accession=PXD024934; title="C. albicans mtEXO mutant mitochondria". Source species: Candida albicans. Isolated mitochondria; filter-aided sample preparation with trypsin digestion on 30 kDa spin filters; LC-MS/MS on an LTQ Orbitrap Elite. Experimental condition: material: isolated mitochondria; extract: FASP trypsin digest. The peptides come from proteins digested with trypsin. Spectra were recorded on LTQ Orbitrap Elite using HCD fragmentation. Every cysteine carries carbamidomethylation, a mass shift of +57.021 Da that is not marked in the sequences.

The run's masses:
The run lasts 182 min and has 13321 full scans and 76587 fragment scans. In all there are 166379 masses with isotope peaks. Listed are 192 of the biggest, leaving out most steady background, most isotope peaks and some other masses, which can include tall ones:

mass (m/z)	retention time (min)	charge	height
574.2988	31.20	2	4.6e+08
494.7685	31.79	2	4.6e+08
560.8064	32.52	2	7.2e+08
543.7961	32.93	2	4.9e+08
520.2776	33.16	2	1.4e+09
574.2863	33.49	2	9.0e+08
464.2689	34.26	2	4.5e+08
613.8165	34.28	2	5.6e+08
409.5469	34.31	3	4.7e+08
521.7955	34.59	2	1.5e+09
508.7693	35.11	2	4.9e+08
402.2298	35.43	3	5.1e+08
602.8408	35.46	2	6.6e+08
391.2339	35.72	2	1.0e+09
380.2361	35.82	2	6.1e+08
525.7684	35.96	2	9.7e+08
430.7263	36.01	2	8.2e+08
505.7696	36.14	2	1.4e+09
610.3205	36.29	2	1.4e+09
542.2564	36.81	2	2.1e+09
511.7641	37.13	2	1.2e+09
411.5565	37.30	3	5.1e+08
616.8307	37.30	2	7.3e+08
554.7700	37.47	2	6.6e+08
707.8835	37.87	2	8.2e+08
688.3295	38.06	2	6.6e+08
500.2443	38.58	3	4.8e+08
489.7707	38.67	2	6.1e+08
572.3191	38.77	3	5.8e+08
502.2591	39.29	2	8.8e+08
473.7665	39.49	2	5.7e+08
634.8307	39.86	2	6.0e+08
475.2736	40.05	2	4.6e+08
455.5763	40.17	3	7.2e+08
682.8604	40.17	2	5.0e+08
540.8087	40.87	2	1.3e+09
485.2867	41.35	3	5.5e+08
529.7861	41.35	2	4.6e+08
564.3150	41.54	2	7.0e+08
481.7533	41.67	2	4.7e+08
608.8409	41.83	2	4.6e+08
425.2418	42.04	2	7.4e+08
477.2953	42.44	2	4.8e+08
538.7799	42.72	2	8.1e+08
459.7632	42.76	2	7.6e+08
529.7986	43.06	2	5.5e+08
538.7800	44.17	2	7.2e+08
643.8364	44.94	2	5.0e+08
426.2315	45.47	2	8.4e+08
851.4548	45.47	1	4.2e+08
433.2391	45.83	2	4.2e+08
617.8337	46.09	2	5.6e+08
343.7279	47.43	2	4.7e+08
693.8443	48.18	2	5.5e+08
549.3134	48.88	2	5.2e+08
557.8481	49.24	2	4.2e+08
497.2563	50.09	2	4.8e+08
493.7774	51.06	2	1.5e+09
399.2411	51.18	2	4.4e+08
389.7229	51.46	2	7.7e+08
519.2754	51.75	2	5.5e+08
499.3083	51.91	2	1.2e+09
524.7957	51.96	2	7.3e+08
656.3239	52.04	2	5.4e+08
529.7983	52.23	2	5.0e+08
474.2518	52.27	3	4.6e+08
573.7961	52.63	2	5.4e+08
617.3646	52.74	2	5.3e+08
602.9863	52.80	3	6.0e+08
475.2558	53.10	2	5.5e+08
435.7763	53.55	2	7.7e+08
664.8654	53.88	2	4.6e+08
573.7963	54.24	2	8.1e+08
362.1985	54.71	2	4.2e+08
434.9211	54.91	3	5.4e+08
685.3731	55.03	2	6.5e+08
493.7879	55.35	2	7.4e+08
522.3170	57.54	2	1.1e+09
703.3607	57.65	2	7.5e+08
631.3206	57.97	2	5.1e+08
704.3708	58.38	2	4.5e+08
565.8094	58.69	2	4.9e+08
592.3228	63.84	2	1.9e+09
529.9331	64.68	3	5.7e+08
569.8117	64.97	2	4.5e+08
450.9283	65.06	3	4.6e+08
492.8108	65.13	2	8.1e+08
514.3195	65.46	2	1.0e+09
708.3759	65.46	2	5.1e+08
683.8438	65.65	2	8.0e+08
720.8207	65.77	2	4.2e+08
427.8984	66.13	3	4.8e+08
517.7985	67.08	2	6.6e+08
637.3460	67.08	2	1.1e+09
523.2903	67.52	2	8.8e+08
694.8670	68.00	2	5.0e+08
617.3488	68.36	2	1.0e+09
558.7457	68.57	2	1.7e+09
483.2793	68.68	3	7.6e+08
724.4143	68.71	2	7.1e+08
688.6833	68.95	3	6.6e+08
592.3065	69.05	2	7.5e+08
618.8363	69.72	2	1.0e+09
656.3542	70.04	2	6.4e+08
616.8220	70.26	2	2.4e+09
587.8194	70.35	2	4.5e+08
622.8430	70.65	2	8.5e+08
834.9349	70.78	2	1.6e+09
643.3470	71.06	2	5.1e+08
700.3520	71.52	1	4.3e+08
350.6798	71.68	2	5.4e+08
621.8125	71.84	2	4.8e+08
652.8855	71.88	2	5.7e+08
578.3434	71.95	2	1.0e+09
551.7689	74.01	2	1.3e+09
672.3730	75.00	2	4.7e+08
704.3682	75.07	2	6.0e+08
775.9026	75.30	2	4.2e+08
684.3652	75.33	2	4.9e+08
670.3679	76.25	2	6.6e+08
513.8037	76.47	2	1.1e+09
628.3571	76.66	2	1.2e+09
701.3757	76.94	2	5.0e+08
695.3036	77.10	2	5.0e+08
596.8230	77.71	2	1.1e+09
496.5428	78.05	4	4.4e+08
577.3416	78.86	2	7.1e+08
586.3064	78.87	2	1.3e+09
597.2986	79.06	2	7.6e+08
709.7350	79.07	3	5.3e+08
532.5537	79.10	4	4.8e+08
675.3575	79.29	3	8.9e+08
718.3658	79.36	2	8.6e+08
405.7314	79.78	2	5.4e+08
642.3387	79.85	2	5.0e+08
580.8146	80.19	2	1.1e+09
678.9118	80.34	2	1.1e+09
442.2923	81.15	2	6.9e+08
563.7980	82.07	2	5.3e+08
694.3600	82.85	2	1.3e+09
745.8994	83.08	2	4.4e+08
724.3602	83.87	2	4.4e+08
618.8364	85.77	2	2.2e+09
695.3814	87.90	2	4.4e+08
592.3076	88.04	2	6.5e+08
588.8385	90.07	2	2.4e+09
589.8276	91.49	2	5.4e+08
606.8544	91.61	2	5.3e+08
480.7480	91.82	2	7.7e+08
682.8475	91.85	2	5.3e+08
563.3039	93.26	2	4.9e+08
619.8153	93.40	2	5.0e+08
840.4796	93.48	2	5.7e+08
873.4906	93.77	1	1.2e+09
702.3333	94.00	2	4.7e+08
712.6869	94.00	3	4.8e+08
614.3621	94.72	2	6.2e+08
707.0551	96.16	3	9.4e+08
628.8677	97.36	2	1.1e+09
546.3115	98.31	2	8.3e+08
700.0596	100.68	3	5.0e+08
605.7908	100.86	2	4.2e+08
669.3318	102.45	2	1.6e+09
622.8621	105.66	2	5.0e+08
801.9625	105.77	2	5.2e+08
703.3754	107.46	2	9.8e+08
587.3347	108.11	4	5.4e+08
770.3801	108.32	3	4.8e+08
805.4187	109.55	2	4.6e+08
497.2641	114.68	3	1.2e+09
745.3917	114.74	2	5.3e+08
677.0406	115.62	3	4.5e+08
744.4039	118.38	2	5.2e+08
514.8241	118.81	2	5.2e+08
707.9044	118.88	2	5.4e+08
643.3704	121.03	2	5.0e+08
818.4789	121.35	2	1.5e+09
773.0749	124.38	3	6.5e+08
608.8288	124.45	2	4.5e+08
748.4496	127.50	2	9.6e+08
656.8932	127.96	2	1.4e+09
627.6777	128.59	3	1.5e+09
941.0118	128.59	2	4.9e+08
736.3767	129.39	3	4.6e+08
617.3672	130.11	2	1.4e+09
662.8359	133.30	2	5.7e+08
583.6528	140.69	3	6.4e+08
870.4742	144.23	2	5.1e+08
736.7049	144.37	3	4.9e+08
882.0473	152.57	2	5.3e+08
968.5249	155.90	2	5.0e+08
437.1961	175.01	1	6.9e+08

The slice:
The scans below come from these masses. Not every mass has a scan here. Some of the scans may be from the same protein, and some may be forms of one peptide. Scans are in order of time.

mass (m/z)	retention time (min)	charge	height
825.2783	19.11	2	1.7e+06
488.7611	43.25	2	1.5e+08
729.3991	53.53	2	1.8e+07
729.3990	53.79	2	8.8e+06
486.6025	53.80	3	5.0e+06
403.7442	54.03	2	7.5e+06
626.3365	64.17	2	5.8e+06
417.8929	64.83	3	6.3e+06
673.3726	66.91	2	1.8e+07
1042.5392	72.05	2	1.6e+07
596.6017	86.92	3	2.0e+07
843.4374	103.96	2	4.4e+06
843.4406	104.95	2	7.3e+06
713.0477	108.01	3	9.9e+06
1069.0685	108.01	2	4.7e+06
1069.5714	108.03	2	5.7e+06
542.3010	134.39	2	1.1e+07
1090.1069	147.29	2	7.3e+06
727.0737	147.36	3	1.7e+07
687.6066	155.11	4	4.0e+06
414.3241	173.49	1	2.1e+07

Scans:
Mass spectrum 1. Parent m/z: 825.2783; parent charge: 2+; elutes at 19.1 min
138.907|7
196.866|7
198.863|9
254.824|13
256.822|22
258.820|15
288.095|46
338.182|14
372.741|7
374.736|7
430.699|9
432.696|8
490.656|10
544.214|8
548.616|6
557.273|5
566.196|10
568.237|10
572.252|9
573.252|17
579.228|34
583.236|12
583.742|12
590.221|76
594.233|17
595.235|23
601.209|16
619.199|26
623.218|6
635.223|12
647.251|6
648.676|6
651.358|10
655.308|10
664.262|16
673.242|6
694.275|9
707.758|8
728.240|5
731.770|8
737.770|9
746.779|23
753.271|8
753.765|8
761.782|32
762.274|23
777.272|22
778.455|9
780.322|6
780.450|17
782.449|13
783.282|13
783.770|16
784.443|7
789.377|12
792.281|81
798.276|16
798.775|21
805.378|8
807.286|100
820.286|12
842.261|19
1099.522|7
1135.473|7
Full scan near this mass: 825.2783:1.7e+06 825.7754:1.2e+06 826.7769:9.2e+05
Match: no reliable match

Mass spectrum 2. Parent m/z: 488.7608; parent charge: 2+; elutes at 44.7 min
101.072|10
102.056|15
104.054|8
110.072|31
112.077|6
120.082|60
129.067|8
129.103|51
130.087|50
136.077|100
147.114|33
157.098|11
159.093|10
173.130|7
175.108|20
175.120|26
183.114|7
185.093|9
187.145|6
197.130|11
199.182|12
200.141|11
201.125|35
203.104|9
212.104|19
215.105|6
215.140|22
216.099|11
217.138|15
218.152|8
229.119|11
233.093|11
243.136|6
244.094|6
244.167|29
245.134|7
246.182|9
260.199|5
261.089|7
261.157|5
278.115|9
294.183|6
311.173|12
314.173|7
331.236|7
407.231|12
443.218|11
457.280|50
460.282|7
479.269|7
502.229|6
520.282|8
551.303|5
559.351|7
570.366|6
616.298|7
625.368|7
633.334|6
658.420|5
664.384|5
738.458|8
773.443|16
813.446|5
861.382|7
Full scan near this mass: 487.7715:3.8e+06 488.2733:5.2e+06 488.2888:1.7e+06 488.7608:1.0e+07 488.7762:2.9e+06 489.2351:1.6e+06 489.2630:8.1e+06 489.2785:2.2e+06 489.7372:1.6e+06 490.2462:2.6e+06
Match: YNEIPNVK
Certainty: 0.99
From: PCI domain-containing protein (TIF33, Q59TB4)
Peak assignments:
101.072|10 "unknown"
102.056|15 "immonium E"
104.054|8 "unknown"
110.072|31 "unknown"
112.077|6 "unknown"
120.082|60 "unknown"
129.067|8 "unknown"
129.103|51 "y1-H2O"
130.087|50 "y1-NH3"
136.077|100 "immonium Y"
147.114|33 "y1"
157.098|11 "unknown"
159.093|10 "unknown"
173.130|7 "unknown"
175.108|20 "unknown"
175.120|26 "unknown"
183.114|7 "unknown"
185.093|9 "unknown"
187.145|6 "unknown"
197.130|11 "unknown"
199.182|12 "unknown"
200.141|11 "unknown"
201.125|35 "unknown"
203.104|9 "unknown"
212.104|19 "unknown"
215.105|6 "unknown"
215.140|22 "unknown"
216.099|11 "unknown"
217.138|15 "unknown"
218.152|8 "unknown"
229.119|11 "unknown"
233.093|11 "unknown"
243.136|6 "unknown"
244.094|6 "unknown"
244.167|29 "unknown"
245.134|7 "unknown"
246.182|9 "y2"
260.199|5 "unknown"
261.089|7 "b2-NH3"
261.157|5 "unknown"
278.115|9 "b2"
294.183|6 "unknown"
311.173|12 "internal PNV"
314.173|7 "unknown"
331.236|7 "unknown"
407.231|12 "y7^2+"
443.218|11 "unknown"
457.280|50 "y4"
460.282|7 "unknown"
479.269|7 "unknown"
502.229|6 "b4-H2O"
520.282|8 "unknown"
551.303|5 "unknown"
559.351|7 "unknown"
570.366|6 "y5"
616.298|7 "unknown"
625.368|7 "unknown"
633.334|6 "unknown"
658.420|5 "unknown"
664.384|5 "unknown"
738.458|8 "unknown"
773.443|16 "unknown"
813.446|5 "y7"
861.382|7 "unknown"

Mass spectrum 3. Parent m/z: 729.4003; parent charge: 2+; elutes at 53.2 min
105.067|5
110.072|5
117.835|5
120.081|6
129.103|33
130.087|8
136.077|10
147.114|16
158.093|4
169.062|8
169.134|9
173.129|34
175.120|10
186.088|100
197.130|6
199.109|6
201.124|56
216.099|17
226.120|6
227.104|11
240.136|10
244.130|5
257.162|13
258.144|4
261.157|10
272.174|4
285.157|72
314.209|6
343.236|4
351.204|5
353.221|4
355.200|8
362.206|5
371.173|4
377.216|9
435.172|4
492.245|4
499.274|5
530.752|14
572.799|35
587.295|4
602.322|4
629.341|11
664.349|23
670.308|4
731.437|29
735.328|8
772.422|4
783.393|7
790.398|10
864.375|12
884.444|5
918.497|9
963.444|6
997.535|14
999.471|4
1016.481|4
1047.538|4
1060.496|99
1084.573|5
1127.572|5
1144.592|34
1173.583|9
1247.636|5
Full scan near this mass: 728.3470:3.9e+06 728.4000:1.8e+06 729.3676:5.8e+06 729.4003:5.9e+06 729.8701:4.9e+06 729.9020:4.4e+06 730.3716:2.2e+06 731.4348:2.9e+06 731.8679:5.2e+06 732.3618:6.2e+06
Match: SLLPEKGEELTNK
Certainty: 0.99
From: PCI domain-containing protein (TIF33, Q59TB4)
Peak assignments:
105.067|5 "unknown"
110.072|5 "unknown"
117.835|5 "unknown"
120.081|6 "unknown"
129.103|33 "y1-H2O"
130.087|8 "y1-NH3"
136.077|10 "unknown"
147.114|16 "y1"
158.093|4 "unknown"
169.062|8 "unknown"
169.134|9 "unknown"
173.129|34 "a2"
175.120|10 "unknown"
186.088|100 "unknown"
197.130|6 "unknown"
199.109|6 "unknown"
201.124|56 "b2"
216.099|17 "unknown"
226.120|6 "unknown"
227.104|11 "unknown"
240.136|10 "unknown"
244.130|5 "y2-NH3"
257.162|13 "unknown"
258.144|4 "unknown"
261.157|10 "y2"
272.174|4 "unknown"
285.157|72 "unknown"
314.209|6 "b3"
343.236|4 "unknown"
351.204|5 "unknown"
353.221|4 "unknown"
355.200|8 "internal PEK"
362.206|5 "y3"
371.173|4 "unknown"
377.216|9 "unknown"
435.172|4 "unknown"
492.245|4 "unknown"
499.274|5 "unknown"
530.752|14 "unknown"
572.799|35 "y10^2+"
587.295|4 "unknown"
602.322|4 "unknown"
629.341|11 "y11^2+"
664.349|23 "unknown"
670.308|4 "internal PEKGEE"
731.437|29 "unknown"
735.328|8 "unknown"
772.422|4 "unknown"
783.393|7 "unknown"
790.398|10 "y7"
864.375|12 "unknown"
884.444|5 "unknown"
918.497|9 "y8"
963.444|6 "unknown"
997.535|14 "unknown"
999.471|4 "unknown"
1016.481|4 "unknown"
1047.538|4 "y9"
1060.496|99 "unknown"
1084.573|5 "unknown"
1127.572|5 "y10-NH3"
1144.592|34 "y10"
1173.583|9 "unknown"
1247.636|5 "unknown"
Likely interfering peptide: ANVLPVENEDTTR (2+, m/z 729.37): y1 175.120, b2 186.088, b3 285.157, y3 377.216, y4 492.245, y6 735.328, y7 864.375, y8 963.444, y9 1060.496, y10 1173.583

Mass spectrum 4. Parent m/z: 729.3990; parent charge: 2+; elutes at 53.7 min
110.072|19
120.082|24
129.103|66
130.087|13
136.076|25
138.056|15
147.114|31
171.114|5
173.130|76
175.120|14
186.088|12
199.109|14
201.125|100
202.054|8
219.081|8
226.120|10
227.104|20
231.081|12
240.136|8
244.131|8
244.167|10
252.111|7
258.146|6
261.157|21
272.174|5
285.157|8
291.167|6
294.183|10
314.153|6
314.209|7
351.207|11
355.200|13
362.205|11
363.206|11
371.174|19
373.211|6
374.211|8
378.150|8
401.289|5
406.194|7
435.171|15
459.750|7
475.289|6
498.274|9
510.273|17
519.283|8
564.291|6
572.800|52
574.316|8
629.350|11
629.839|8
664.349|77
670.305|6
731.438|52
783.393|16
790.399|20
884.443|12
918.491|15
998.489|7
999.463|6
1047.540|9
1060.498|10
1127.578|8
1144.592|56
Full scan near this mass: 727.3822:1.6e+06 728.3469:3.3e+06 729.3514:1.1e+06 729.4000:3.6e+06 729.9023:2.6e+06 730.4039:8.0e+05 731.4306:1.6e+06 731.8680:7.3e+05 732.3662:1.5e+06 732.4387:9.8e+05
The same precursor as scan 3. The peaks in common include that scan's y1, y2, y3, y7, y8, y9, y10 and y10^2+.
Match: SLLPEKGEELTNK
Certainty: 0.99
From: PCI domain-containing protein (TIF33, Q59TB4)
Peak assignments:
110.072|19 "unknown"
120.082|24 "unknown"
129.103|66 "y1-H2O"
130.087|13 "y1-NH3"
136.076|25 "unknown"
138.056|15 "unknown"
147.114|31 "y1"
171.114|5 "unknown"
173.130|76 "a2"
175.120|14 "unknown"
186.088|12 "unknown"
199.109|14 "internal PE-CO"
201.125|100 "b2"
202.054|8 "unknown"
219.081|8 "unknown"
226.120|10 "unknown"
227.104|20 "internal PE"
231.081|12 "unknown"
240.136|8 "internal EK-H2O"
244.131|8 "y2-NH3"
244.167|10 "unknown"
252.111|7 "unknown"
258.146|6 "internal EK"
261.157|21 "y2"
272.174|5 "unknown"
285.157|8 "unknown"
291.167|6 "unknown"
294.183|10 "unknown"
314.153|6 "unknown"
314.209|7 "b3"
351.207|11 "unknown"
355.200|13 "internal PEK"
362.205|11 "y3"
363.206|11 "unknown"
371.174|19 "unknown"
373.211|6 "unknown"
374.211|8 "unknown"
378.150|8 "unknown"
401.289|5 "unknown"
406.194|7 "unknown"
435.171|15 "unknown"
459.750|7 "y8^2+"
475.289|6 "y4"
498.274|9 "unknown"
510.273|17 "unknown"
519.283|8 "unknown"
564.291|6 "y10-NH3^2+"
572.800|52 "y10^2+"
574.316|8 "unknown"
629.350|11 "unknown"
629.839|8 "unknown"
664.349|77 "unknown"
670.305|6 "internal PEKGEE"
731.438|52 "unknown"
783.393|16 "unknown"
790.399|20 "y7"
884.443|12 "unknown"
918.491|15 "y8"
998.489|7 "unknown"
999.463|6 "unknown"
1047.540|9 "y9"
1060.498|10 "unknown"
1127.578|8 "unknown"
1144.592|56 "y10"

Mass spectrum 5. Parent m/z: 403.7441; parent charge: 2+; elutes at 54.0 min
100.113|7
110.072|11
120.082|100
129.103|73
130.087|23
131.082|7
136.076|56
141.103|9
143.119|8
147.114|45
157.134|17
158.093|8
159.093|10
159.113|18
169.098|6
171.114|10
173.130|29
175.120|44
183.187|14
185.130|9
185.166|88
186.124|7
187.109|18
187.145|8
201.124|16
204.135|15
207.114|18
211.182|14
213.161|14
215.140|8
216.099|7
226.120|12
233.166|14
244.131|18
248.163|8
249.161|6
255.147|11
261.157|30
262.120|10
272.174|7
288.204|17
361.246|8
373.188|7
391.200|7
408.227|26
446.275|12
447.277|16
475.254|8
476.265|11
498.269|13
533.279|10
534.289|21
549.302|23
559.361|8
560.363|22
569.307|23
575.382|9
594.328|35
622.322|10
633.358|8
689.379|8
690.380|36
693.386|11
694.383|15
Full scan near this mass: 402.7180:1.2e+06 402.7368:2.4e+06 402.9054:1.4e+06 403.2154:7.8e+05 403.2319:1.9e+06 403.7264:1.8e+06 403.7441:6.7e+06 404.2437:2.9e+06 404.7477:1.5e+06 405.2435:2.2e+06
Match: LVSVFNK
Certainty: 0.98
From: PCI domain-containing protein (TIF33, Q59TB4)
Peak assignments:
100.113|7 "unknown"
110.072|11 "unknown"
120.082|100 "immonium F"
129.103|73 "y1-H2O"
130.087|23 "y1-NH3"
131.082|7 "unknown"
136.076|56 "unknown"
141.103|9 "unknown"
143.119|8 "unknown"
147.114|45 "y1"
157.134|17 "unknown"
158.093|8 "unknown"
159.093|10 "unknown"
159.113|18 "unknown"
169.098|6 "unknown"
171.114|10 "unknown"
173.130|29 "unknown"
175.120|44 "unknown"
183.187|14 "unknown"
185.130|9 "unknown"
185.166|88 "a2"
186.124|7 "unknown"
187.109|18 "unknown"
187.145|8 "unknown"
201.124|16 "unknown"
204.135|15 "unknown"
207.114|18 "unknown"
211.182|14 "unknown"
213.161|14 "b2"
215.140|8 "unknown"
216.099|7 "unknown"
226.120|12 "unknown"
233.166|14 "unknown"
244.131|18 "y2-NH3"
248.163|8 "unknown"
249.161|6 "unknown"
255.147|11 "unknown"
261.157|30 "y2"
262.120|10 "unknown"
272.174|7 "unknown"
288.204|17 "unknown"
361.246|8 "unknown"
373.188|7 "unknown"
391.200|7 "y3-NH3"
408.227|26 "y3"
446.275|12 "unknown"
447.277|16 "unknown"
475.254|8 "unknown"
476.265|11 "unknown"
498.269|13 "unknown"
533.279|10 "unknown"
534.289|21 "unknown"
549.302|23 "unknown"
559.361|8 "unknown"
560.363|22 "unknown"
569.307|23 "unknown"
575.382|9 "unknown"
594.328|35 "y5"
622.322|10 "unknown"
633.358|8 "unknown"
689.379|8 "unknown"
690.380|36 "unknown"
693.386|11 "unknown"
694.383|15 "unknown"

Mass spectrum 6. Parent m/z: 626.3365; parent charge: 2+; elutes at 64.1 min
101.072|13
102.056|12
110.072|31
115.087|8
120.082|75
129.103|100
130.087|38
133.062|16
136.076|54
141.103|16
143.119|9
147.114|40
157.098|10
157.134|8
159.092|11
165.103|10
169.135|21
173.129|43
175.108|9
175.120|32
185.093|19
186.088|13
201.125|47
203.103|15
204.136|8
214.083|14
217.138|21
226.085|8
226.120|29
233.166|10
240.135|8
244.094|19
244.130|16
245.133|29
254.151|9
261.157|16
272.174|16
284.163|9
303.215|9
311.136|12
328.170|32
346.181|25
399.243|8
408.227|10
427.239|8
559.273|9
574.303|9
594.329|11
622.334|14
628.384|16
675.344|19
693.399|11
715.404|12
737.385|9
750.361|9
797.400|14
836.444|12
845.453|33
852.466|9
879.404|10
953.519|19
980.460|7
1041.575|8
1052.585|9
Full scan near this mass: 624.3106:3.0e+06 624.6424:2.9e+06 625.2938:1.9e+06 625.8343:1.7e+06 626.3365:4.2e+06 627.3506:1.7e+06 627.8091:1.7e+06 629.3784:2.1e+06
Compared with scan 5, this peptide measures about 445.18 Da heavier. Shared peaks include scan 5's y1, y2, y3 and y5.
Match: SDDKLVSVFNK
Certainty: 0.99
From: PCI domain-containing protein (TIF33, Q59TB4)
Peak assignments:
101.072|13 "unknown"
102.056|12 "unknown"
110.072|31 "unknown"
115.087|8 "unknown"
120.082|75 "immonium F"
129.103|100 "y1-H2O"
130.087|38 "y1-NH3"
133.062|16 "unknown"
136.076|54 "unknown"
141.103|16 "unknown"
143.119|9 "unknown"
147.114|40 "y1"
157.098|10 "unknown"
157.134|8 "unknown"
159.092|11 "unknown"
165.103|10 "unknown"
169.135|21 "unknown"
173.129|43 "unknown"
175.108|9 "unknown"
175.120|32 "unknown"
185.093|19 "unknown"
186.088|13 "unknown"
201.125|47 "unknown"
203.103|15 "unknown"
204.136|8 "unknown"
214.083|14 "unknown"
217.138|21 "unknown"
226.085|8 "unknown"
226.120|29 "unknown"
233.166|10 "unknown"
240.135|8 "unknown"
244.094|19 "unknown"
244.130|16 "y2-NH3"
245.133|29 "unknown"
254.151|9 "unknown"
261.157|16 "y2"
272.174|16 "unknown"
284.163|9 "unknown"
303.215|9 "unknown"
311.136|12 "unknown"
328.170|32 "unknown"
346.181|25 "unknown"
399.243|8 "unknown"
408.227|10 "y3"
427.239|8 "unknown"
559.273|9 "b5"
574.303|9 "y10-NH3^2+"
594.329|11 "y5"
622.334|14 "unknown"
628.384|16 "unknown"
675.344|19 "unknown"
693.399|11 "y6"
715.404|12 "unknown"
737.385|9 "unknown"
750.361|9 "unknown"
797.400|14 "unknown"
836.444|12 "unknown"
845.453|33 "unknown"
852.466|9 "unknown"
879.404|10 "unknown"
953.519|19 "unknown"
980.460|7 "unknown"
1041.575|8 "unknown"
1052.585|9 "unknown"

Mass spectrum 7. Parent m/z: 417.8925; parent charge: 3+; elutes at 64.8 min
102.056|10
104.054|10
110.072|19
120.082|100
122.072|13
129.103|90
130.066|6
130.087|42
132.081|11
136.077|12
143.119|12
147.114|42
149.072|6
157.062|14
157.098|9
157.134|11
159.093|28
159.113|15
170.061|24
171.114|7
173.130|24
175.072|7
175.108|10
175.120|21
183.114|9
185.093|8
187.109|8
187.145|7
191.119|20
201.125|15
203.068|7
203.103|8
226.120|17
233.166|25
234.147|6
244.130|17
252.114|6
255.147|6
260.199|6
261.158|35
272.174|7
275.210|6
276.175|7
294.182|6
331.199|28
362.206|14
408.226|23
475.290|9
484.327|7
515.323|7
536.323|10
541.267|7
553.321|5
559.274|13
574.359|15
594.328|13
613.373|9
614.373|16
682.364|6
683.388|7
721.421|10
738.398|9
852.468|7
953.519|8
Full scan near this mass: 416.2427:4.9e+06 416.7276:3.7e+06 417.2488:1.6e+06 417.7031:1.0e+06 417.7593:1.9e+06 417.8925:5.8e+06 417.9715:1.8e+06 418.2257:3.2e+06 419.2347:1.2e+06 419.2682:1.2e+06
Same neutral mass as scan 6, in a different charge state. The peaks in common include that scan's b5, y1, y2, y3 and y5.
Match: SDDKLVSVFNK
Certainty: 0.99
From: PCI domain-containing protein (TIF33, Q59TB4)
Peak assignments:
102.056|10 "unknown"
104.054|10 "unknown"
110.072|19 "unknown"
120.082|100 "immonium F"
122.072|13 "unknown"
129.103|90 "y1-H2O"
130.066|6 "unknown"
130.087|42 "y1-NH3"
132.081|11 "unknown"
136.077|12 "unknown"
143.119|12 "unknown"
147.114|42 "y1"
149.072|6 "unknown"
157.062|14 "unknown"
157.098|9 "unknown"
157.134|11 "unknown"
159.093|28 "unknown"
159.113|15 "unknown"
170.061|24 "unknown"
171.114|7 "unknown"
173.130|24 "unknown"
175.072|7 "a2"
175.108|10 "unknown"
175.120|21 "unknown"
183.114|9 "unknown"
185.093|8 "unknown"
187.109|8 "unknown"
187.145|7 "unknown"
191.119|20 "unknown"
201.125|15 "unknown"
203.068|7 "b2"
203.103|8 "unknown"
226.120|17 "unknown"
233.166|25 "unknown"
234.147|6 "unknown"
244.130|17 "y2-NH3"
252.114|6 "unknown"
255.147|6 "unknown"
260.199|6 "unknown"
261.158|35 "y2"
272.174|7 "unknown"
275.210|6 "unknown"
276.175|7 "unknown"
294.182|6 "unknown"
331.199|28 "unknown"
362.206|14 "unknown"
408.226|23 "y3"
475.290|9 "unknown"
484.327|7 "unknown"
515.323|7 "unknown"
536.323|10 "unknown"
541.267|7 "b5-H2O"
553.321|5 "unknown"
559.274|13 "b5"
574.359|15 "unknown"
594.328|13 "y5"
613.373|9 "unknown"
614.373|16 "unknown"
682.364|6 "unknown"
683.388|7 "unknown"
721.421|10 "unknown"
738.398|9 "unknown"
852.468|7 "unknown"
953.519|8 "unknown"

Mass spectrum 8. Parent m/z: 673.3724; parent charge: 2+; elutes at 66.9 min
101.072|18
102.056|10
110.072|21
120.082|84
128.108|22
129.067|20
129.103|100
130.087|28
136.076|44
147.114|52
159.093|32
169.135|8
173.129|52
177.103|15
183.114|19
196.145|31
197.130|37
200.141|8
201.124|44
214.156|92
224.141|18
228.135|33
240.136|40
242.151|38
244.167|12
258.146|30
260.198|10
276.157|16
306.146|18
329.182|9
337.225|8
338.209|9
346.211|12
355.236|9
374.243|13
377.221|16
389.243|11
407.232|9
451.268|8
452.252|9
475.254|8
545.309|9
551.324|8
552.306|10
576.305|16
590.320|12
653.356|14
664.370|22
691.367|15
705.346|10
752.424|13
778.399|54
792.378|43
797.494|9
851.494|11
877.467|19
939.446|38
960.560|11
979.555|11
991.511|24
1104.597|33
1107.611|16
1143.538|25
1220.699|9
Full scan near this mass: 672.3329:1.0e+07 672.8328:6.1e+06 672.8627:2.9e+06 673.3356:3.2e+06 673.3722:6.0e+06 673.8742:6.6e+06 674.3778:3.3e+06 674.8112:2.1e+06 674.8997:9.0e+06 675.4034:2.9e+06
Match: QILNVSTSENLK
Certainty: 0.99
From: PCI domain-containing protein (TIF33, Q59TB4)
Peak assignments:
101.072|18 "a1"
102.056|10 "immonium E"
110.072|21 "unknown"
120.082|84 "unknown"
128.108|22 "unknown"
129.067|20 "unknown"
129.103|100 "y1-H2O"
130.087|28 "y1-NH3"
136.076|44 "unknown"
147.114|52 "y1"
159.093|32 "unknown"
169.135|8 "unknown"
173.129|52 "unknown"
177.103|15 "unknown"
183.114|19 "unknown"
196.145|31 "unknown"
197.130|37 "unknown"
200.141|8 "unknown"
201.124|44 "unknown"
214.156|92 "a2"
224.141|18 "b2-H2O"
228.135|33 "unknown"
240.136|40 "unknown"
242.151|38 "b2"
244.167|12 "unknown"
258.146|30 "unknown"
260.198|10 "y2"
276.157|16 "unknown"
306.146|18 "unknown"
329.182|9 "unknown"
337.225|8 "b3-H2O"
338.209|9 "b3-NH3"
346.211|12 "unknown"
355.236|9 "b3"
374.243|13 "y3"
377.221|16 "unknown"
389.243|11 "unknown"
407.232|9 "unknown"
451.268|8 "b4-H2O"
452.252|9 "b4-NH3"
475.254|8 "unknown"
545.309|9 "unknown"
551.324|8 "b5-NH3"
552.306|10 "unknown"
576.305|16 "unknown"
590.320|12 "y5"
653.356|14 "unknown"
664.370|22 "parent-H2O^2+"
691.367|15 "y6"
705.346|10 "unknown"
752.424|13 "unknown"
778.399|54 "y7"
792.378|43 "unknown"
797.494|9 "unknown"
851.494|11 "unknown"
877.467|19 "y8"
939.446|38 "unknown"
960.560|11 "unknown"
979.555|11 "unknown"
991.511|24 "y9"
1104.597|33 "y10"
1107.611|16 "unknown"
1143.538|25 "unknown"
1220.699|9 "unknown"
Likely interfering peptide: VTGFFSETEQAK (2+, m/z 672.33): b2 201.124, b3 258.146, y3 346.211, y4 475.254, y5 576.305, y6 705.346, y7 792.378, y8 939.446, y10 1143.538

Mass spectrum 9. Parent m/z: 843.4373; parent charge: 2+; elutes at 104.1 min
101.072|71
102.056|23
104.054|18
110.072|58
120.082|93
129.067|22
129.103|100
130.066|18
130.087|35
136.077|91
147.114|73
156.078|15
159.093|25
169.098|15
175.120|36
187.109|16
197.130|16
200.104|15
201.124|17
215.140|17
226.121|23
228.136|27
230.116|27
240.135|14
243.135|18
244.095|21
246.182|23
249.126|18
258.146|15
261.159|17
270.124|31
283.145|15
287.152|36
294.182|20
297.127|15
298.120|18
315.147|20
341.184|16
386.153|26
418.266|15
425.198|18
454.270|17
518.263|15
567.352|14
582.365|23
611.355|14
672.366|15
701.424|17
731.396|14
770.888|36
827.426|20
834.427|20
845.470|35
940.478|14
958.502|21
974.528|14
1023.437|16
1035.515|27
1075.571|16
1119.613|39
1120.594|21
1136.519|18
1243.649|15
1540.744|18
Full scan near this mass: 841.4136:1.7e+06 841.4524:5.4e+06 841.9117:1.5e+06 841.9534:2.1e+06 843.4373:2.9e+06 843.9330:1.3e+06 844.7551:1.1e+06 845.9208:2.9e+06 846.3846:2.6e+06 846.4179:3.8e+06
Match: QWQNSLNDINNIVK
Certainty: 0.90
From: PCI domain-containing protein (TIF33, Q59TB4)
Peak assignments:
101.072|71 "a1"
102.056|23 "unknown"
104.054|18 "unknown"
110.072|58 "unknown"
120.082|93 "unknown"
129.067|22 "unknown"
129.103|100 "y1-H2O"
130.066|18 "unknown"
130.087|35 "y1-NH3"
136.077|91 "unknown"
147.114|73 "y1"
156.078|15 "unknown"
159.093|25 "immonium W"
169.098|15 "unknown"
175.120|36 "unknown"
187.109|16 "unknown"
197.130|16 "unknown"
200.104|15 "unknown"
201.124|17 "unknown"
215.140|17 "unknown"
226.121|23 "unknown"
228.136|27 "unknown"
230.116|27 "unknown"
240.135|14 "unknown"
243.135|18 "unknown"
244.095|21 "unknown"
246.182|23 "y2"
249.126|18 "unknown"
258.146|15 "unknown"
261.159|17 "unknown"
270.124|31 "unknown"
283.145|15 "unknown"
287.152|36 "a2"
294.182|20 "unknown"
297.127|15 "unknown"
298.120|18 "b2-NH3"
315.147|20 "b2"
341.184|16 "unknown"
386.153|26 "unknown"
418.266|15 "unknown"
425.198|18 "b3-H2O"
454.270|17 "unknown"
518.263|15 "unknown"
567.352|14 "unknown"
582.365|23 "unknown"
611.355|14 "unknown"
672.366|15 "unknown"
701.424|17 "unknown"
731.396|14 "unknown"
770.888|36 "y13-NH3^2+"
827.426|20 "unknown"
834.427|20 "parent-H2O^2+"
845.470|35 "unknown"
940.478|14 "unknown"
958.502|21 "unknown"
974.528|14 "unknown"
1023.437|16 "unknown"
1035.515|27 "unknown"
1075.571|16 "unknown"
1119.613|39 "unknown"
1120.594|21 "unknown"
1136.519|18 "unknown"
1243.649|15 "y11"
1540.744|18 "unknown"

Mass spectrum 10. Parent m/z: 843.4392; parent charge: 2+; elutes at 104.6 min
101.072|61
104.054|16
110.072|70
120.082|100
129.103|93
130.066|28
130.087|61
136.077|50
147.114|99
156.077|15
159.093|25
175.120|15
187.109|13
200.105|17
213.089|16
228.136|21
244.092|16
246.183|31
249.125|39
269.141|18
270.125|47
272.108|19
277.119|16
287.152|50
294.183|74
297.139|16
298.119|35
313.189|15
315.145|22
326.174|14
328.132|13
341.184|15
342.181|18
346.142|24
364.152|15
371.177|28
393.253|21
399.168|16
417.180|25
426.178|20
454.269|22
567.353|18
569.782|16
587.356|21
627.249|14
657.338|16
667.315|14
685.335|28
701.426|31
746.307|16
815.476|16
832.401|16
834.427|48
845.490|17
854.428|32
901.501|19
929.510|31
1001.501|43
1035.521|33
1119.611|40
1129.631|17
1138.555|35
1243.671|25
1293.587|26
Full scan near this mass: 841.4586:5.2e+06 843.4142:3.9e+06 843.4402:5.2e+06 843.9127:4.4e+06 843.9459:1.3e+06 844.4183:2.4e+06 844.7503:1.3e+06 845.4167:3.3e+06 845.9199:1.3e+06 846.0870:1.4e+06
The same precursor as scan 9. Recurring here: scan 9's b2, y1, y2 and y11.
Match: QWQNSLNDINNIVK
Certainty: 0.99
From: PCI domain-containing protein (TIF33, Q59TB4)
Peak assignments:
101.072|61 "a1"
104.054|16 "unknown"
110.072|70 "unknown"
120.082|100 "unknown"
129.103|93 "y1-H2O"
130.066|28 "unknown"
130.087|61 "y1-NH3"
136.077|50 "unknown"
147.114|99 "y1"
156.077|15 "unknown"
159.093|25 "immonium W"
175.120|15 "unknown"
187.109|13 "unknown"
200.105|17 "unknown"
213.089|16 "unknown"
228.136|21 "unknown"
244.092|16 "unknown"
246.183|31 "y2"
249.125|39 "unknown"
269.141|18 "unknown"
270.125|47 "unknown"
272.108|19 "unknown"
277.119|16 "unknown"
287.152|50 "a2"
294.183|74 "unknown"
297.139|16 "b2-H2O"
298.119|35 "b2-NH3"
313.189|15 "unknown"
315.145|22 "b2"
326.174|14 "unknown"
328.132|13 "unknown"
341.184|15 "unknown"
342.181|18 "internal INN"
346.142|24 "unknown"
364.152|15 "unknown"
371.177|28 "unknown"
393.253|21 "unknown"
399.168|16 "unknown"
417.180|25 "unknown"
426.178|20 "b3-NH3"
454.269|22 "unknown"
567.353|18 "unknown"
569.782|16 "unknown"
587.356|21 "y5"
627.249|14 "b5-NH3"
657.338|16 "unknown"
667.315|14 "unknown"
685.335|28 "unknown"
701.426|31 "unknown"
746.307|16 "unknown"
815.476|16 "y7"
832.401|16 "unknown"
834.427|48 "parent-H2O^2+"
845.490|17 "unknown"
854.428|32 "unknown"
901.501|19 "unknown"
929.510|31 "y8"
1001.501|43 "unknown"
1035.521|33 "unknown"
1119.611|40 "unknown"
1129.631|17 "y10"
1138.555|35 "unknown"
1243.671|25 "y11"
1293.587|26 "unknown"

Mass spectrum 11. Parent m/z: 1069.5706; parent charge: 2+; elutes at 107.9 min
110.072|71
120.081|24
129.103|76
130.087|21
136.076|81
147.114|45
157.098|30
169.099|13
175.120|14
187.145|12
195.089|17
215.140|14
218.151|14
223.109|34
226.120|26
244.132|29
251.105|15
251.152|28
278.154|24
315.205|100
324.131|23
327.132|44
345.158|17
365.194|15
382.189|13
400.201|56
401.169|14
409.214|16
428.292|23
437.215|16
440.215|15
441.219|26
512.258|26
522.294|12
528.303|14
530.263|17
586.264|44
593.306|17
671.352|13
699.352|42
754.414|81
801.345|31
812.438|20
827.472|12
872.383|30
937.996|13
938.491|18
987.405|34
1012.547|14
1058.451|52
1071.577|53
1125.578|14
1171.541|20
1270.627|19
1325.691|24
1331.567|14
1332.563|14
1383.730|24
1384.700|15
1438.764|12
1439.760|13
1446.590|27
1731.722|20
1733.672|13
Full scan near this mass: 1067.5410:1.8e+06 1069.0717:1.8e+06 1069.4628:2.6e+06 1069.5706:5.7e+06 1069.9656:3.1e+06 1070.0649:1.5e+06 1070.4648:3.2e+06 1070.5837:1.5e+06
Match: YVHGEIISIEEIPNDLPAK picked at isotope +1
Certainty: 0.99
From: PCI domain-containing protein (TIF33, Q59TB4)
Peak assignments:
110.072|71 "immonium H"
120.081|24 "unknown"
129.103|76 "y1-H2O"
130.087|21 "y1-NH3"
136.076|81 "immonium Y"
147.114|45 "y1"
157.098|30 "unknown"
169.099|13 "internal PA"
175.120|14 "unknown"
187.145|12 "unknown"
195.089|17 "internal HG"
215.140|14 "unknown"
218.151|14 "y2"
223.109|34 "unknown"
226.120|26 "unknown"
244.132|29 "unknown"
251.105|15 "unknown"
251.152|28 "unknown"
278.154|24 "unknown"
315.205|100 "y3"
324.131|23 "internal HGE"
327.132|44 "internal PND"
345.158|17 "unknown"
365.194|15 "unknown"
382.189|13 "b3-H2O"
400.201|56 "b3"
401.169|14 "unknown"
409.214|16 "unknown"
428.292|23 "y4"
437.215|16 "internal HGEI"
440.215|15 "internal IPND"
441.219|26 "unknown"
512.258|26 "unknown"
522.294|12 "unknown"
528.303|14 "unknown"
530.263|17 "unknown"
586.264|44 "b5"
593.306|17 "unknown"
671.352|13 "a6"
699.352|42 "b6"
754.414|81 "y7"
801.345|31 "unknown"
812.438|20 "b7"
827.472|12 "unknown"
872.383|30 "unknown"
937.996|13 "y17^2+"
938.491|18 "y17^2+ isotope"
987.405|34 "unknown"
1012.547|14 "b9"
1058.451|52 "unknown"
1071.577|53 "unknown"
1125.578|14 "y10"
1171.541|20 "unknown"
1270.627|19 "b11"
1325.691|24 "y12"
1331.567|14 "unknown"
1332.563|14 "unknown"
1383.730|24 "b12"
1384.700|15 "unknown"
1438.764|12 "y13"
1439.760|13 "y13 isotope"
1446.590|27 "unknown"
1731.722|20 "unknown"
1733.672|13 "unknown"

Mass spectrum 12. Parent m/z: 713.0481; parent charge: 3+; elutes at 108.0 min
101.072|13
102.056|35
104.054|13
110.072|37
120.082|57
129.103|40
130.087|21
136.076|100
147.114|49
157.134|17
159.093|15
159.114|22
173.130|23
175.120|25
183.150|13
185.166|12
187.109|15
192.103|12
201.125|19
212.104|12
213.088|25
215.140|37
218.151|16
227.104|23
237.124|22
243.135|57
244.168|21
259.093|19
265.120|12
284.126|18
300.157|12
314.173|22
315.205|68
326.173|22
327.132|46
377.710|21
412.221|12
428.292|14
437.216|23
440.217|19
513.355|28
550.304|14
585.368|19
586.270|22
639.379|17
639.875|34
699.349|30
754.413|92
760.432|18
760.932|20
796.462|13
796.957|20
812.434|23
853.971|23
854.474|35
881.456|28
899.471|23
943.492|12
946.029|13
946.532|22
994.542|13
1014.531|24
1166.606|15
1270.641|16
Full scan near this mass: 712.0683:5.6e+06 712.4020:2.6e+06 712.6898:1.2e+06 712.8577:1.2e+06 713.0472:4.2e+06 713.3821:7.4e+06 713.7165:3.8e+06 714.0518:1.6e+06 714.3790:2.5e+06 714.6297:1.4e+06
Match: YVHGEIISIEEIPNDLPAK
Certainty: 0.99
From: PCI domain-containing protein (TIF33, Q59TB4)
Peak assignments:
101.072|13 "unknown"
102.056|35 "immonium E"
104.054|13 "unknown"
110.072|37 "immonium H"
120.082|57 "unknown"
129.103|40 "y1-H2O"
130.087|21 "y1-NH3"
136.076|100 "immonium Y"
147.114|49 "y1"
157.134|17 "unknown"
159.093|15 "unknown"
159.114|22 "unknown"
173.130|23 "unknown"
175.120|25 "unknown"
183.150|13 "unknown"
185.166|12 "unknown"
187.109|15 "unknown"
192.103|12 "unknown"
201.125|19 "y2-NH3"
212.104|12 "unknown"
213.088|25 "unknown"
215.140|37 "unknown"
218.151|16 "y2"
227.104|23 "unknown"
237.124|22 "unknown"
243.135|57 "unknown"
244.168|21 "unknown"
259.093|19 "unknown"
265.120|12 "unknown"
284.126|18 "unknown"
300.157|12 "internal GEI"
314.173|22 "unknown"
315.205|68 "y3"
326.173|22 "internal DLP"
327.132|46 "internal PND"
377.710|21 "y7^2+"
412.221|12 "unknown"
428.292|14 "y4"
437.216|23 "internal HGEI"
440.217|19 "internal IPND"
513.355|28 "unknown"
550.304|14 "unknown"
585.368|19 "unknown"
586.270|22 "b5"
639.379|17 "unknown"
639.875|34 "unknown"
699.349|30 "b6"
754.413|92 "y7"
760.432|18 "unknown"
760.932|20 "unknown"
796.462|13 "unknown"
796.957|20 "unknown"
812.434|23 "b7"
853.971|23 "unknown"
854.474|35 "unknown"
881.456|28 "b8-H2O"
899.471|23 "b8"
943.492|12 "unknown"
946.029|13 "unknown"
946.532|22 "unknown"
994.542|13 "b9-H2O"
1014.531|24 "unknown"
1166.606|15 "unknown"
1270.641|16 "b11"

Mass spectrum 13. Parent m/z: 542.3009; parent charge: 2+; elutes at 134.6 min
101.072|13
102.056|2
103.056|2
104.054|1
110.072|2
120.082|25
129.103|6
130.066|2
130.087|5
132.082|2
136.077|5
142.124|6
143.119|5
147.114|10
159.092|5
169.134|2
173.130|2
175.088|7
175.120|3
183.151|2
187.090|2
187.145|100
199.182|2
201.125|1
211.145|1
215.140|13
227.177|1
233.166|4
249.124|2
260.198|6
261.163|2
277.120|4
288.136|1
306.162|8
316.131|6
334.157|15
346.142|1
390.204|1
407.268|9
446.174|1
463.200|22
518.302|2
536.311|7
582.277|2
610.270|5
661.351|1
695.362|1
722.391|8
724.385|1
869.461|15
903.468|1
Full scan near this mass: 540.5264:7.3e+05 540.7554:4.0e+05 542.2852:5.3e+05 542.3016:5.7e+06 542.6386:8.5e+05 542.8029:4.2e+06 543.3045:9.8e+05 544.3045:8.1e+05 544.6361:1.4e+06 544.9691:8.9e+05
Match: TIFWEFIK
Certainty: 0.99
From: PCI domain-containing protein (TIF33, Q59TB4)
Peak assignments:
101.072|13 "unknown"
102.056|2 "immonium E"
103.056|2 "unknown"
104.054|1 "unknown"
110.072|2 "unknown"
120.082|25 "immonium F"
129.103|6 "y1-H2O"
130.066|2 "unknown"
130.087|5 "y1-NH3"
132.082|2 "unknown"
136.077|5 "unknown"
142.124|6 "unknown"
143.119|5 "unknown"
147.114|10 "y1"
159.092|5 "immonium W"
169.134|2 "unknown"
173.130|2 "unknown"
175.088|7 "unknown"
175.120|3 "unknown"
183.151|2 "unknown"
187.090|2 "unknown"
187.145|100 "a2"
199.182|2 "unknown"
201.125|1 "unknown"
211.145|1 "unknown"
215.140|13 "b2"
227.177|1 "unknown"
233.166|4 "internal IF-CO"
249.124|2 "internal EF-CO"
260.198|6 "y2"
261.163|2 "internal IF"
277.120|4 "internal EF"
288.136|1 "internal WE-CO"
306.162|8 "internal FW-CO"
316.131|6 "internal WE"
334.157|15 "internal FW"
346.142|1 "unknown"
390.204|1 "internal EFI"
407.268|9 "y3"
446.174|1 "unknown"
463.200|22 "internal FWE"
518.302|2 "y4-H2O"
536.311|7 "y4"
582.277|2 "unknown"
610.270|5 "internal FWEF"
661.351|1 "unknown"
695.362|1 "unknown"
722.391|8 "y5"
724.385|1 "unknown"
869.461|15 "y6"
903.468|1 "unknown"

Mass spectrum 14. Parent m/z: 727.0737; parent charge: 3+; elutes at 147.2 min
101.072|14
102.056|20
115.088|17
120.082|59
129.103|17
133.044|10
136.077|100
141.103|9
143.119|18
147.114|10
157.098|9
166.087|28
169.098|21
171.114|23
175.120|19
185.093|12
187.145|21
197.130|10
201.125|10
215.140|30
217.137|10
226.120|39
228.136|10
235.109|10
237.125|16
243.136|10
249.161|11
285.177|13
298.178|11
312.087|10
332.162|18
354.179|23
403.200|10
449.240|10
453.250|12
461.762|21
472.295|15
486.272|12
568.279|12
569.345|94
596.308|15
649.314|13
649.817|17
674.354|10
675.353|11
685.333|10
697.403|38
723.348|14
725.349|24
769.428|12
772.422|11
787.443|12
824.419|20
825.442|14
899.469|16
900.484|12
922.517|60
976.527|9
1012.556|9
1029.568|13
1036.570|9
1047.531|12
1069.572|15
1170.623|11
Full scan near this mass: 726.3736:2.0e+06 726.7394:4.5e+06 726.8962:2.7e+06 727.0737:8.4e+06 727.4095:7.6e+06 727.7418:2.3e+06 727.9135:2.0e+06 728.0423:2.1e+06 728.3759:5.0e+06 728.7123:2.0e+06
Match: SPIFQTLLEINPQQPPSLR picked at isotope +1
Certainty: 0.99
From: PCI domain-containing protein (TIF33, Q59TB4)
Peak assignments:
101.072|14 "immonium Q"
102.056|20 "immonium E"
115.088|17 "unknown"
120.082|59 "immonium F"
129.103|17 "unknown"
133.044|10 "unknown"
136.077|100 "unknown"
141.103|9 "unknown"
143.119|18 "unknown"
147.114|10 "unknown"
157.098|9 "a2"
166.087|28 "unknown"
169.098|21 "unknown"
171.114|23 "unknown"
175.120|19 "y1"
185.093|12 "b2"
187.145|21 "unknown"
197.130|10 "unknown"
201.125|10 "unknown"
215.140|30 "unknown"
217.137|10 "unknown"
226.120|39 "unknown"
228.136|10 "y4-NH3^2+"
235.109|10 "unknown"
237.125|16 "unknown"
243.136|10 "unknown"
249.161|11 "unknown"
285.177|13 "y5^2+"
298.178|11 "b3"
312.087|10 "unknown"
332.162|18 "unknown"
354.179|23 "internal PQQ"
403.200|10 "unknown"
449.240|10 "unknown"
453.250|12 "y8-NH3^2+"
461.762|21 "y8^2+"
472.295|15 "y4"
486.272|12 "internal PIFQ"
568.279|12 "unknown"
569.345|94 "y5"
596.308|15 "unknown"
649.314|13 "unknown"
649.817|17 "unknown"
674.354|10 "b6"
675.353|11 "b6 isotope"
685.333|10 "unknown"
697.403|38 "y6"
723.348|14 "unknown"
725.349|24 "unknown"
769.428|12 "b7-H2O"
772.422|11 "unknown"
787.443|12 "b7"
824.419|20 "unknown"
825.442|14 "unknown"
899.469|16 "unknown"
900.484|12 "unknown"
922.517|60 "y8"
976.527|9 "unknown"
1012.556|9 "unknown"
1029.568|13 "b9"
1036.570|9 "y9"
1047.531|12 "unknown"
1069.572|15 "unknown"
1170.623|11 "unknown"

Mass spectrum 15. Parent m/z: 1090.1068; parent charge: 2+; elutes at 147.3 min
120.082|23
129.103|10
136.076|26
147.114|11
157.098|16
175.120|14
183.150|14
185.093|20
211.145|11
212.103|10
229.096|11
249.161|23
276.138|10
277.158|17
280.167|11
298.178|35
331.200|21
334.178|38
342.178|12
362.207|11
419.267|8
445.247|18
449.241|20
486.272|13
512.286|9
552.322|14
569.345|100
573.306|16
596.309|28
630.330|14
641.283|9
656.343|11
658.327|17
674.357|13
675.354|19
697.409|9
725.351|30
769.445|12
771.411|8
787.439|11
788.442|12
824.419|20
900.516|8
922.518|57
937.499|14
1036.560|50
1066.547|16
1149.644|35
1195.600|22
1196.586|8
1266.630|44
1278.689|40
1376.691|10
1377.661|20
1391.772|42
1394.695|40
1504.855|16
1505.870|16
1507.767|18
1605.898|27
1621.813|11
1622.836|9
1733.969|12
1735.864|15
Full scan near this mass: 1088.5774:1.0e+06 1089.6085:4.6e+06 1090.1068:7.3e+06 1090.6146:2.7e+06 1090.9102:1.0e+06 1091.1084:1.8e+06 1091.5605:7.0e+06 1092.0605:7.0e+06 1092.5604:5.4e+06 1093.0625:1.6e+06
Match: SPIFQTLLEINPQQPPSLR picked at isotope +1
Certainty: 0.99
From: PCI domain-containing protein (TIF33, Q59TB4)
Peak assignments:
120.082|23 "immonium F"
129.103|10 "unknown"
136.076|26 "unknown"
147.114|11 "unknown"
157.098|16 "a2"
175.120|14 "y1"
183.150|14 "internal PI-CO"
185.093|20 "b2"
211.145|11 "internal PI"
212.103|10 "internal NP"
229.096|11 "unknown"
249.161|23 "unknown"
276.138|10 "internal FQ"
277.158|17 "unknown"
280.167|11 "b3-H2O"
298.178|35 "b3"
331.200|21 "unknown"
334.178|38 "unknown"
342.178|12 "unknown"
362.207|11 "unknown"
419.267|8 "unknown"
445.247|18 "b4"
449.241|20 "unknown"
486.272|13 "internal PIFQ"
512.286|9 "unknown"
552.322|14 "y5-NH3"
569.345|100 "y5"
573.306|16 "b5"
596.309|28 "unknown"
630.330|14 "unknown"
641.283|9 "unknown"
656.343|11 "b6-H2O"
658.327|17 "unknown"
674.357|13 "b6"
675.354|19 "b6 isotope"
697.409|9 "y6"
725.351|30 "unknown"
769.445|12 "unknown"
771.411|8 "unknown"
787.439|11 "b7"
788.442|12 "b7 isotope"
824.419|20 "unknown"
900.516|8 "b8"
922.518|57 "y8"
937.499|14 "unknown"
1036.560|50 "y9"
1066.547|16 "unknown"
1149.644|35 "y10"
1195.600|22 "unknown"
1196.586|8 "unknown"
1266.630|44 "unknown"
1278.689|40 "y11"
1376.691|10 "unknown"
1377.661|20 "unknown"
1391.772|42 "y12"
1394.695|40 "unknown"
1504.855|16 "y13"
1505.870|16 "y13 isotope"
1507.767|18 "unknown"
1605.898|27 "y14"
1621.813|11 "unknown"
1622.836|9 "unknown"
1733.969|12 "y15"
1735.864|15 "unknown"

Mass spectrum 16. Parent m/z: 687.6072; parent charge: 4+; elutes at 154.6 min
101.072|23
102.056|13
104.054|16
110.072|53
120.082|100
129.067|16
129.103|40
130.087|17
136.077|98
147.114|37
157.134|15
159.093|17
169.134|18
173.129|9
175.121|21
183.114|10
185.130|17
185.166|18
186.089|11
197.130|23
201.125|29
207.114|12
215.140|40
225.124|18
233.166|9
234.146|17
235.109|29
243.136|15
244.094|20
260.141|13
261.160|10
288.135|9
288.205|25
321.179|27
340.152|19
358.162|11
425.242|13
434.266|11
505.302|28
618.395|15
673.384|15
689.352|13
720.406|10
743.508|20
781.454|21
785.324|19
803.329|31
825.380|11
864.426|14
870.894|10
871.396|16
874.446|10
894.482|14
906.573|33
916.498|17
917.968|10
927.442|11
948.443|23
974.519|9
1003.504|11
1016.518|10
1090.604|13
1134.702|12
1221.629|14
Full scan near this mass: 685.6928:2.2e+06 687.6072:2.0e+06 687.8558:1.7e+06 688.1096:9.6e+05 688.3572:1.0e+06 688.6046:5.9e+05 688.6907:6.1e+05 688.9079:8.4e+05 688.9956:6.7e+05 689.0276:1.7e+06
Match: DFTHSNTLSTQELHELIYIALSSK
Certainty: 0.90
From: PCI domain-containing protein (TIF33, Q59TB4)
Peak assignments:
101.072|23 "immonium Q"
102.056|13 "immonium E"
104.054|16 "unknown"
110.072|53 "immonium H"
120.082|100 "immonium F"
129.067|16 "unknown"
129.103|40 "y1-H2O"
130.087|17 "y1-NH3"
136.077|98 "immonium Y"
147.114|37 "y1"
157.134|15 "internal IA-CO"
159.093|17 "unknown"
169.134|18 "unknown"
173.129|9 "internal LS-CO"
175.121|21 "unknown"
183.114|10 "internal LS-H2O"
185.130|17 "internal IA"
185.166|18 "unknown"
186.089|11 "unknown"
197.130|23 "internal TL-H2O"
201.125|29 "internal LS"
207.114|12 "unknown"
215.140|40 "internal TL"
225.124|18 "internal EL-H2O"
233.166|9 "unknown"
234.146|17 "y2"
235.109|29 "a2"
243.136|15 "internal EL"
244.094|20 "unknown"
260.141|13 "unknown"
261.160|10 "unknown"
288.135|9 "unknown"
288.205|25 "unknown"
321.179|27 "y3"
340.152|19 "unknown"
358.162|11 "unknown"
425.242|13 "y11^3+"
434.266|11 "y4"
505.302|28 "y5"
618.395|15 "y6"
673.384|15 "unknown"
689.352|13 "unknown"
720.406|10 "unknown"
743.508|20 "unknown"
781.454|21 "y7"
785.324|19 "b7-H2O"
803.329|31 "b7"
825.380|11 "unknown"
864.426|14 "unknown"
870.894|10 "b15^2+"
871.396|16 "b15^2+ isotope"
874.446|10 "unknown"
894.482|14 "unknown"
906.573|33 "unknown"
916.498|17 "y16^2+"
917.968|10 "unknown"
927.442|11 "b16^2+"
948.443|23 "unknown"
974.519|9 "unknown"
1003.504|11 "unknown"
1016.518|10 "unknown"
1090.604|13 "unknown"
1134.702|12 "unknown"
1221.629|14 "unknown"

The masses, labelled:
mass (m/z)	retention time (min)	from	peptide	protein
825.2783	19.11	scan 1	unassigned	-
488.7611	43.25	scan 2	YNEIPNVK	TIF33
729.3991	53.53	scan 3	SLLPEKGEELTNK	TIF33
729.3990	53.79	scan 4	SLLPEKGEELTNK	TIF33
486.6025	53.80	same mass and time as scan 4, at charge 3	SLLPEKGEELTNK	TIF33
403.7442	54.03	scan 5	LVSVFNK	TIF33
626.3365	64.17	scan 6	SDDKLVSVFNK	TIF33
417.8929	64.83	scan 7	SDDKLVSVFNK	TIF33
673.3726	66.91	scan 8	QILNVSTSENLK	TIF33
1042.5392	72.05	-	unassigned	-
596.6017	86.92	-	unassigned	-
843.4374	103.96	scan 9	QWQNSLNDINNIVK	TIF33
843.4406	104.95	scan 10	QWQNSLNDINNIVK	TIF33
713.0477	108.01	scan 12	YVHGEIISIEEIPNDLPAK	TIF33
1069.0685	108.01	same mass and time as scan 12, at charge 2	YVHGEIISIEEIPNDLPAK	TIF33
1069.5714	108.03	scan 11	YVHGEIISIEEIPNDLPAK picked at isotope +1	TIF33
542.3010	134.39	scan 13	TIFWEFIK	TIF33
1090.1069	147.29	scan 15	SPIFQTLLEINPQQPPSLR picked at isotope +1	TIF33
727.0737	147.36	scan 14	SPIFQTLLEINPQQPPSLR picked at isotope +1	TIF33
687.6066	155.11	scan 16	DFTHSNTLSTQELHELIYIALSSK	TIF33
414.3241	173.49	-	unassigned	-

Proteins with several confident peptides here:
- Scans 2, 3, 4, 5, 6, 7, 8, 9, 10, 11, 12, 13, 14, 15 and 16: 10 peptides of PCI domain-containing protein (TIF33, Q59TB4). These scans cover residues 37-49, 55-66, 99-117, 190-197, 212-235, 257-286, 321-328 and 385-398 of its 410 residues.